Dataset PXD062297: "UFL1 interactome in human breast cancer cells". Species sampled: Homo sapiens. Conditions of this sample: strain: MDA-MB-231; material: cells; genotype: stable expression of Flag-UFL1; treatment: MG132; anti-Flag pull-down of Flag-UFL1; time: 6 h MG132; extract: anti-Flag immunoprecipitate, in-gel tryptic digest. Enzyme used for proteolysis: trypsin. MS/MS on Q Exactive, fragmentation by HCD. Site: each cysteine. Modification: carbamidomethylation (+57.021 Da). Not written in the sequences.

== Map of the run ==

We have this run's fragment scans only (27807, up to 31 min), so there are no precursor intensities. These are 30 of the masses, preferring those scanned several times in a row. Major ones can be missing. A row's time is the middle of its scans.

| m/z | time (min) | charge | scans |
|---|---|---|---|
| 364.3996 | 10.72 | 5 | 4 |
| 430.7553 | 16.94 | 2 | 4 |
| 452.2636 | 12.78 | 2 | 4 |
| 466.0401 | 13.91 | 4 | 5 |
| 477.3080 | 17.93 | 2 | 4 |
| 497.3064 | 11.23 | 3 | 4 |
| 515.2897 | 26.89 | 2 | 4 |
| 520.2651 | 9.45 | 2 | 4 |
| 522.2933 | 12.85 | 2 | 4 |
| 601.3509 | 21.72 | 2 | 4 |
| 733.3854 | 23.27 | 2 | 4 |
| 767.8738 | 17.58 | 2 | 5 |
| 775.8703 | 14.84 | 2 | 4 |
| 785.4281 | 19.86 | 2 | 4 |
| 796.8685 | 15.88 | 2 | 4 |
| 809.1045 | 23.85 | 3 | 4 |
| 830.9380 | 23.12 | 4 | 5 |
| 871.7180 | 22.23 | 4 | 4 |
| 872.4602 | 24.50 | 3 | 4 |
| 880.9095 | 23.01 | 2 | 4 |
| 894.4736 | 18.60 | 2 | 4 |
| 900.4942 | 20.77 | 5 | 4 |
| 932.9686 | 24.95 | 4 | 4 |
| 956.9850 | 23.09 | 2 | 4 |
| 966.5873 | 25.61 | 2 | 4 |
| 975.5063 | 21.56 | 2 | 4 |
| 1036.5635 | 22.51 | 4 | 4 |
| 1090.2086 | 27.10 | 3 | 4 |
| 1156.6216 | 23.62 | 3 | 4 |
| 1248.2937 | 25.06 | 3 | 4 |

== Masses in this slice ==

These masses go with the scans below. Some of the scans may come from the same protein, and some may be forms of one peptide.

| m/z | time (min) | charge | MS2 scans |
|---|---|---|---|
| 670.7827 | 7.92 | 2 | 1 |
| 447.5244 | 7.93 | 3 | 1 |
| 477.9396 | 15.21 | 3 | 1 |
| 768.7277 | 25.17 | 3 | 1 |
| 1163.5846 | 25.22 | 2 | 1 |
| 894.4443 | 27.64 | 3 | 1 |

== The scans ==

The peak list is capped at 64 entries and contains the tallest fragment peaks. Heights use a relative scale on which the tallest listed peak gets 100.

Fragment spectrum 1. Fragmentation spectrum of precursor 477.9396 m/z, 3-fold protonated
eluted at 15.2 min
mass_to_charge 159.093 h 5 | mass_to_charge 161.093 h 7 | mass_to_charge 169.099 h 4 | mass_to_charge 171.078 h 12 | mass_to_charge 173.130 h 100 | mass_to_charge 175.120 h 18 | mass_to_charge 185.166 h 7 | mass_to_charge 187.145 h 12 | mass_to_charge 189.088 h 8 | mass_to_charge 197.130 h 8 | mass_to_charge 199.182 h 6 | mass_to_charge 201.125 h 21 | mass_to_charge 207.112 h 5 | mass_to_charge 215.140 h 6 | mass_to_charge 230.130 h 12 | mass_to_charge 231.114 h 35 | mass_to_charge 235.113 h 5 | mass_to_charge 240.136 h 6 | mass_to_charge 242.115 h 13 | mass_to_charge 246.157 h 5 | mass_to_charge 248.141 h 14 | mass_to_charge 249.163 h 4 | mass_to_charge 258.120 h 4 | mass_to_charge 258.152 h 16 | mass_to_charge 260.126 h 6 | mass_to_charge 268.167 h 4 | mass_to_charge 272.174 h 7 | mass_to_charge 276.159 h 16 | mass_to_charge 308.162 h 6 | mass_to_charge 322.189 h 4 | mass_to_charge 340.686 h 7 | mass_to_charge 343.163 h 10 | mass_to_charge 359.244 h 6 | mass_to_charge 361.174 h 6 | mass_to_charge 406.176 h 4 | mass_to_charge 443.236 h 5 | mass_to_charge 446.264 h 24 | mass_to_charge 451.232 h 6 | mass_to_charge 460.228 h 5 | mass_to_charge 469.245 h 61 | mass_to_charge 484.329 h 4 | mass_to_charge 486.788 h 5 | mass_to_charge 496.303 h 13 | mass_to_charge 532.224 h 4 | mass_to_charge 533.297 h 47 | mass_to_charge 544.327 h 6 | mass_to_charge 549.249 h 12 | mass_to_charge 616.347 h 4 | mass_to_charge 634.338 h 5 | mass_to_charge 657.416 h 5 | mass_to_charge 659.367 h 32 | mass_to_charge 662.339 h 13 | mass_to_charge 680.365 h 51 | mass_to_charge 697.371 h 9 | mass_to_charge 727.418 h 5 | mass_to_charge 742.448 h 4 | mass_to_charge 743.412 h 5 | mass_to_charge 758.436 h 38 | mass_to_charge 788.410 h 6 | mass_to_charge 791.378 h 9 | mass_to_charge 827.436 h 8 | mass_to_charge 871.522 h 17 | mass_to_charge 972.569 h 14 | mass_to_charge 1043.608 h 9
Fragment matches:
* 173.130 = a2
* 175.120 = y1
* 201.125 = b2
* 242.115 = internal-TSA-H2O
* 246.157 = y2
* 260.126 = internal-TSA
* 322.189 = internal-HLA
* 359.244 = y3
* 361.174 = internal-TSAT
* 486.788 = y8^2
* 496.303 = y4
* 616.347 = y11^2
* 659.367 = y5
* 758.436 = y6
* 871.522 = y7
* 972.569 = y8
* 1043.608 = y9
Putative peptide: TVTSATIVYHLAR
Assignment confidence: near certain, 99%
Other contenders: none
From: Regulator of nonsense transcripts 1 (UPF1, Q92900)

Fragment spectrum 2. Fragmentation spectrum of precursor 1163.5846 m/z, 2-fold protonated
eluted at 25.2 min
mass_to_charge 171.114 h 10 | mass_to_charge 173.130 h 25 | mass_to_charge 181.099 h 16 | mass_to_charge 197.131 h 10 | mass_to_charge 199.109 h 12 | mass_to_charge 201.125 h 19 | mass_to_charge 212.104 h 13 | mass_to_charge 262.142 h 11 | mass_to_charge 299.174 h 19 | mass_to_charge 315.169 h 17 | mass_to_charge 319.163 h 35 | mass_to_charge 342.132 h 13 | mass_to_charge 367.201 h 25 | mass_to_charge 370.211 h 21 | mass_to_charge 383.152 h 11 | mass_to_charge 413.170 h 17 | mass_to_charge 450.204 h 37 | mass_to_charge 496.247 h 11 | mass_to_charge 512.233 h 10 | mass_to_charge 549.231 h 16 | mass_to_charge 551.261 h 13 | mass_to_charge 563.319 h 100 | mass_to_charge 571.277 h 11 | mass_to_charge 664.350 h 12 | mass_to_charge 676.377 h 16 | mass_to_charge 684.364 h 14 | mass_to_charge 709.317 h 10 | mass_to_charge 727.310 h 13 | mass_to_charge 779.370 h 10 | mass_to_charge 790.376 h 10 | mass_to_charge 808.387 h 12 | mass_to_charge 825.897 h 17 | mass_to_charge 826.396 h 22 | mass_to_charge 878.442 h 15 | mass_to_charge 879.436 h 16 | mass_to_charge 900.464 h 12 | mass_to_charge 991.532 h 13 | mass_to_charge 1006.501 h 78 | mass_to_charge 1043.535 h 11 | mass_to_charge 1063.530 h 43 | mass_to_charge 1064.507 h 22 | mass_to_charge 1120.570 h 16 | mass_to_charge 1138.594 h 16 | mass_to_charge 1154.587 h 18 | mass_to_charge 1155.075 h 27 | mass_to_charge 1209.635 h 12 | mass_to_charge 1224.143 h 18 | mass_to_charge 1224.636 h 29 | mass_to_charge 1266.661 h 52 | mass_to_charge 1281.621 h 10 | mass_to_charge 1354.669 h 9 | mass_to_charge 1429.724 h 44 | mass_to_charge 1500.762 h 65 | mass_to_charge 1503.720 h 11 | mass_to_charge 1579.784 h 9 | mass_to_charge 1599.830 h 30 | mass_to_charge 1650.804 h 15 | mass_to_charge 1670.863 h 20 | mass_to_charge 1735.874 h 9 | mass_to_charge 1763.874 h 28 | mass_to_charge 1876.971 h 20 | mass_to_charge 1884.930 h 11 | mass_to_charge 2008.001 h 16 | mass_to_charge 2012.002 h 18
Fragment matches: -
Putative peptide: no confident match

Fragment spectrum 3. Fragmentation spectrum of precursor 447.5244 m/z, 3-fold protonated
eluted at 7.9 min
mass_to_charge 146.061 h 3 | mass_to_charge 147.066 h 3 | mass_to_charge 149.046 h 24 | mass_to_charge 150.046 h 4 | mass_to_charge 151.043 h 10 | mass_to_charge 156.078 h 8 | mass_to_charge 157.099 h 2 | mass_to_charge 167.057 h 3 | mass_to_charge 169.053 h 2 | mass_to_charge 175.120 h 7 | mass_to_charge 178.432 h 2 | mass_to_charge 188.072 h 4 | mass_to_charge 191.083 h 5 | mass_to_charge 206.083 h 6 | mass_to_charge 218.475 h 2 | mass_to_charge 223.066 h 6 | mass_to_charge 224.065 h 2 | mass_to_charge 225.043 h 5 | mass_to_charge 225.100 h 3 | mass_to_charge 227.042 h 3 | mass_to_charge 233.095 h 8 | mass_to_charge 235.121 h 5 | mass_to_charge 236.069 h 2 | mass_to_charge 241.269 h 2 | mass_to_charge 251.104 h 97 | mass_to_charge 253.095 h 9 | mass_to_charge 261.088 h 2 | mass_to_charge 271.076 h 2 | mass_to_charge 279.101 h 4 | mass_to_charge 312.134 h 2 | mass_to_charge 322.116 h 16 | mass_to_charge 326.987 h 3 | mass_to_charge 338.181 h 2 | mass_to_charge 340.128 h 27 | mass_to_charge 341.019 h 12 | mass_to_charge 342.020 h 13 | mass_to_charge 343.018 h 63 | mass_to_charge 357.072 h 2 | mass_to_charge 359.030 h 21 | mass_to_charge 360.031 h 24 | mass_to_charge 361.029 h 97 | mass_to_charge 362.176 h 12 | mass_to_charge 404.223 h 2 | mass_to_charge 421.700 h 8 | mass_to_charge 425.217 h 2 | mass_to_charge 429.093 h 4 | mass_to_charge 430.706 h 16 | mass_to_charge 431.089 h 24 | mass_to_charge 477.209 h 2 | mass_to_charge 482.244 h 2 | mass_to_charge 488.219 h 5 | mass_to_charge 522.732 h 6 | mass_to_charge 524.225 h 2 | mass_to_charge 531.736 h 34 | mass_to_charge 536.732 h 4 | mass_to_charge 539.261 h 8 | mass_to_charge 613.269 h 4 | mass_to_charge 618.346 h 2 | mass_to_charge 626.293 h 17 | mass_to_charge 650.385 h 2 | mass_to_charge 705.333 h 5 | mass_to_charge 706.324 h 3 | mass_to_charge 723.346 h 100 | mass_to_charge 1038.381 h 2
Fragment matches:
* 175.120 = y1
* 225.100 = internal-DH-CO
* 235.121 = internal-HP
* 251.104 = a2
* 253.095 = internal-DH
* 261.088 = b2-H2O
* 279.101 = b2
* 322.116 = internal-SDH-H2O
* 338.181 = y2
* 340.128 = internal-SDH
* 362.176 = y7^2
* 421.700 = y8-H2O^2
* 425.217 = y3
* 430.706 = y8^2
* 482.244 = y4
* 488.219 = y9^2
* 522.732 = y10-H2O^2
* 531.736 = y10^2
* 539.261 = y5
* 613.269 = y11^2
* 626.293 = y6
* 705.333 = y7-H2O
* 706.324 = y7-NH3
* 723.346 = y7
Putative peptide: DYSDHPSGGSYR
Assignment confidence: near certain, 99%
Other contenders: none
From: RNA-binding motif protein, X chromosome (RBMX, P38159) (or a close relative)

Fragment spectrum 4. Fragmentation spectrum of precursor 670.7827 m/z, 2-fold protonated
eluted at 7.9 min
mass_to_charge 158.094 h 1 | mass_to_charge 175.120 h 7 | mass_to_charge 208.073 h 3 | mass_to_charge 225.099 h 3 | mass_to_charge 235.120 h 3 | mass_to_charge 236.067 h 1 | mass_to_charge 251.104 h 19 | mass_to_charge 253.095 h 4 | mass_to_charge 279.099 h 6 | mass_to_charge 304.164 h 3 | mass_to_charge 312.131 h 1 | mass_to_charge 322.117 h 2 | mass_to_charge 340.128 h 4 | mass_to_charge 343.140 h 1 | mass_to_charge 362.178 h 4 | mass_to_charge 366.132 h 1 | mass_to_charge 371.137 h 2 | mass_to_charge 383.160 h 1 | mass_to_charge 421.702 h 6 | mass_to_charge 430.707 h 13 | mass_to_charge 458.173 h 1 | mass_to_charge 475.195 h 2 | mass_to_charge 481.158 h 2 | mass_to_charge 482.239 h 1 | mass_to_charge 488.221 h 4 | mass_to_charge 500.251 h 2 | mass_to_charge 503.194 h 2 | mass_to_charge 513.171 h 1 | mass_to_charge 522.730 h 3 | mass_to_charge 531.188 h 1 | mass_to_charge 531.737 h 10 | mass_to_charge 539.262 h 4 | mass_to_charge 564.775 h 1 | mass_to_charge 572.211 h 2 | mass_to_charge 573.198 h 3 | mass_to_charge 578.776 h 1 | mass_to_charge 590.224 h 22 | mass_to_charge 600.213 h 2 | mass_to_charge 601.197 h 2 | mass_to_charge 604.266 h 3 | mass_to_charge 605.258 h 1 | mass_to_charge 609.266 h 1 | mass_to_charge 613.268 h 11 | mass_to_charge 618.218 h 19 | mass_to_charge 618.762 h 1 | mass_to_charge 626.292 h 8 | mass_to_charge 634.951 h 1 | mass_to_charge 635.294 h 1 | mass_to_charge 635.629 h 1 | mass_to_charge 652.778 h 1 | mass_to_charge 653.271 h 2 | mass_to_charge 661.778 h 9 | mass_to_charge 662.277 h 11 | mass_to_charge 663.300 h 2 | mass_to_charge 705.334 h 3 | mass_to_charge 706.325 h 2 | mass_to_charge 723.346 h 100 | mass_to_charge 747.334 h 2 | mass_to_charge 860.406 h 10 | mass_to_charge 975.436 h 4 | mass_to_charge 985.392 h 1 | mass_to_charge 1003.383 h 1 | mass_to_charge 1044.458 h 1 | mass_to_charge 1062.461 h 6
Same neutral mass as scan 3, at another charge and at about the same time. Shared peaks include scan 3's y5, y6, y7, y7^2, y8^2, y9^2, y10^2 and y11^2.
Fragment matches:
* 158.094 = y1-NH3
* 175.120 = y1
* 225.099 = internal-DH-CO
* 235.120 = internal-HP
* 251.104 = a2
* 253.095 = internal-DH
* 279.099 = b2
* 322.117 = internal-SDH-H2O
* 340.128 = internal-SDH
* 362.178 = y7^2
* 366.132 = b3
* 421.702 = y8-H2O^2
* 430.707 = y8^2
* 481.158 = b4
* 482.239 = y4
* 488.221 = y9^2
* 503.194 = internal-YSDH
* 522.730 = y10-H2O^2
* 531.737 = y10^2
* 539.262 = y5
* 590.224 = a5
* 600.213 = b5-H2O
* 604.266 = y11-H2O^2
* 609.266 = y6-NH3
* 613.268 = y11^2
* 618.218 = b5
* 626.292 = y6
* 661.778 = p-H2O^2
* 662.277 = p-H2O^2 iso1
* 705.334 = y7-H2O
* 706.325 = y7-NH3
* 723.346 = y7
* 860.406 = y8
* 975.436 = y9
* 1003.383 = b10
* 1044.458 = y10-H2O
* 1062.461 = y10
Putative peptide: DYSDHPSGGSYR
Assignment confidence: near certain, 99%
Other contenders: none
From: RNA-binding motif protein, X chromosome (RBMX, P38159) (or a close relative)

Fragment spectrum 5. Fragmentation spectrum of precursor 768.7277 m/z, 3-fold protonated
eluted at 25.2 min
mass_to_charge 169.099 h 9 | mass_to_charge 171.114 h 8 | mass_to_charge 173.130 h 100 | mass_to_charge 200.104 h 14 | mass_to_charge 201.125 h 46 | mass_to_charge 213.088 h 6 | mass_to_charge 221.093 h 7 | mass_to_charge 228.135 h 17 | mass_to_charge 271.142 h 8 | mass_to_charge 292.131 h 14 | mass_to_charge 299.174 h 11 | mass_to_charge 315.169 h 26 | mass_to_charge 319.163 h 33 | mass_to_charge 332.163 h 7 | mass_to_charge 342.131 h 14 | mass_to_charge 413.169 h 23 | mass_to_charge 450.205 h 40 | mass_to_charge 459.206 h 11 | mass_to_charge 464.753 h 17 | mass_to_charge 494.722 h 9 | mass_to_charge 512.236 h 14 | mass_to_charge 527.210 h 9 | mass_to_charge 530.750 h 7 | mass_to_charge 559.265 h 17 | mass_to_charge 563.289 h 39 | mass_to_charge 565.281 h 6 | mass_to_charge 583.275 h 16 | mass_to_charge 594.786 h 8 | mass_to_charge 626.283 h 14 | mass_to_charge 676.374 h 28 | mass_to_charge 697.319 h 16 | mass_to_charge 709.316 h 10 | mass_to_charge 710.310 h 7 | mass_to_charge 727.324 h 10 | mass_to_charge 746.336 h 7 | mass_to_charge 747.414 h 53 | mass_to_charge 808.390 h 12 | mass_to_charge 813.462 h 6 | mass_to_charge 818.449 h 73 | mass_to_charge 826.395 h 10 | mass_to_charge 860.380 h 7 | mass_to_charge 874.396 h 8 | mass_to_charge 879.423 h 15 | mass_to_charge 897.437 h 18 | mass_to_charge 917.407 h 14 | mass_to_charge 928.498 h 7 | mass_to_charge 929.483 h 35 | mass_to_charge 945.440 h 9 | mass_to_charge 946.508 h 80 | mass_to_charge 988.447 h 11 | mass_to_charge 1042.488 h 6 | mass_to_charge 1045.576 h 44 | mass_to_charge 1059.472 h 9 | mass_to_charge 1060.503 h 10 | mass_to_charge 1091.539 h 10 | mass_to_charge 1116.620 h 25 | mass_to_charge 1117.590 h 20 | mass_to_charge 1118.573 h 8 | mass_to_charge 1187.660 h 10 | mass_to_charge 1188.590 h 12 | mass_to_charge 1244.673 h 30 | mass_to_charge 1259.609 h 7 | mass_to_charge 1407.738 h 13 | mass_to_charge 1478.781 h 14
Fragment matches:
* 171.114 = internal-AV
* 173.130 = a2
* 200.104 = internal-QA
* 201.125 = b2
* 213.088 = internal-PD
* 221.093 = internal-YG
* 228.135 = internal-IN
* 271.142 = internal-QAA
* 292.131 = internal-AYG
* 299.174 = internal-AVQ
* 315.169 = b3
* 319.163 = y3
* 342.131 = internal-PDE
* 413.169 = internal-PDEA
* 450.205 = y4
* 464.753 = y9-H2O^2
* 512.236 = internal-PDEAV
* 563.289 = y5
* 583.275 = internal-PDEAVA
* 676.374 = y6
* 709.316 = b7-H2O
* 710.310 = b7-NH3
* 727.324 = b7
* 747.414 = y7
* 808.390 = b8-H2O
* 818.449 = y8
* 826.395 = b8
* 879.423 = b9-H2O
* 897.437 = b9
* 928.498 = y9-H2O
* 929.483 = y9-NH3
* 946.508 = y9
* 1042.488 = b10-H2O
* 1045.576 = y10
* 1060.503 = b10
* 1116.620 = y11
* 1187.660 = y12
* 1244.673 = y13
* 1259.609 = b13
* 1407.738 = y14
* 1478.781 = y15
Putative peptide: SINPDEAVAYGAAVQAAILMGDK
Assignment confidence: near certain, 99%
Other contenders: none
From: Heat shock 70 kDa protein 1A (HSPA1A, P0DMV8) (or a close relative)

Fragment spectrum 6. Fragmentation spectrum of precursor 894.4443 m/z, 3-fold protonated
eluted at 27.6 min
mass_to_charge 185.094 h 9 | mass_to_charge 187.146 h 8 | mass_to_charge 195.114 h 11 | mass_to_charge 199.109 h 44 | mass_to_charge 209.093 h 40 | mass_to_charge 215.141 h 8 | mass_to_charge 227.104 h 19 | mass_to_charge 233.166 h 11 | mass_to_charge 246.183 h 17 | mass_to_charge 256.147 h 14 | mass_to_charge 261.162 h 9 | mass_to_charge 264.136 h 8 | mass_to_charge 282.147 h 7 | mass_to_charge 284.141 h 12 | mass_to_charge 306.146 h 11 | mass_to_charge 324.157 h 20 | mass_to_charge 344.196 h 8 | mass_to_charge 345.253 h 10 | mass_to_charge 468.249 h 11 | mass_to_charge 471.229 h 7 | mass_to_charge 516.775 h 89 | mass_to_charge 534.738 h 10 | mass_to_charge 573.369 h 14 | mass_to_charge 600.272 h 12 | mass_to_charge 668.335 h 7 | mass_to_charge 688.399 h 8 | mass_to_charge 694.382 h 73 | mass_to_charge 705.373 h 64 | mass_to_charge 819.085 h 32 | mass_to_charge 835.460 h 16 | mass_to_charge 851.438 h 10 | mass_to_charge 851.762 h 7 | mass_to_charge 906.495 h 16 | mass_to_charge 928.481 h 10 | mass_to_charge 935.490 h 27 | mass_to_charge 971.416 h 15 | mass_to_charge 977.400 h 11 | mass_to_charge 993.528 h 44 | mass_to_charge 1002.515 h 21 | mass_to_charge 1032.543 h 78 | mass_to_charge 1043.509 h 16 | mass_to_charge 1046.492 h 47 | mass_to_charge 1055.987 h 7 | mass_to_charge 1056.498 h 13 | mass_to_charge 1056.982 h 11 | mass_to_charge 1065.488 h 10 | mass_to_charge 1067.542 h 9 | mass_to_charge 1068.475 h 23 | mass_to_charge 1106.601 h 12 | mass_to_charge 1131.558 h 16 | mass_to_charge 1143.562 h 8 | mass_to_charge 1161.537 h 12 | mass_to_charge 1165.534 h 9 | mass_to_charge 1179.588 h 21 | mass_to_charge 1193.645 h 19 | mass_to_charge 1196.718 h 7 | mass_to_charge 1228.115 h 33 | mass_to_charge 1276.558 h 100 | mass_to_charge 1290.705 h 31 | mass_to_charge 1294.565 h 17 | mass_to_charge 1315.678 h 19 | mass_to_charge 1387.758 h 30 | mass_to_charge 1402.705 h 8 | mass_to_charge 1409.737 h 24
Fragment matches:
* 185.094 = internal-PS
* 195.114 = internal-PP
* 199.109 = a2
* 209.093 = b2-H2O
* 227.104 = b2
* 233.166 = internal-FI-CO
* 246.183 = y2
* 261.162 = internal-FI
* 264.136 = internal-PPS-H2O
* 282.147 = internal-PPS
* 306.146 = b3-H2O
* 324.157 = b3
* 345.253 = y3
* 471.229 = internal-PPEF
* 573.369 = y5
* 600.272 = internal-PPEFE
* 688.399 = y6
* 694.382 = y13^2
* 835.460 = y7
* 906.495 = y8
* 928.481 = y17^2
* 993.528 = y9
* 1179.588 = y21^2
* 1193.645 = y11
* 1228.115 = y22^2
* 1276.558 = b11-H2O
* 1290.705 = y12
* 1294.565 = b11
* 1387.758 = y13
Putative peptide: EPPPEFEFIADPPSISAFDLDVVK with a sodium ion in place of a proton (+21.982 Da); the site is not settled
Assignment confidence: very likely, 90%
Other contenders: none
From: Splicing factor 3A subunit 1 (SF3A1, Q15459)

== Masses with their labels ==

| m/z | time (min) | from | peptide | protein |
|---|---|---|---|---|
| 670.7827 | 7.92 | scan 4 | DYSDHPSGGSYR | RBMX (or a close relative) |
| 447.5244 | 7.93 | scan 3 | DYSDHPSGGSYR | RBMX (or a close relative) |
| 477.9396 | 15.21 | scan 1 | TVTSATIVYHLAR | UPF1 |
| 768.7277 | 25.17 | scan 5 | SINPDEAVAYGAAVQAAILMGDK | HSPA1A (or a close relative) |
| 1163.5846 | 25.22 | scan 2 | unassigned | - |
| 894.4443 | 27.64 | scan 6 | EPPPEFEFIADPPSISAFDLDVVK + a sodium ion in place of a proton (+21.982 Da) (site open) | SF3A1 |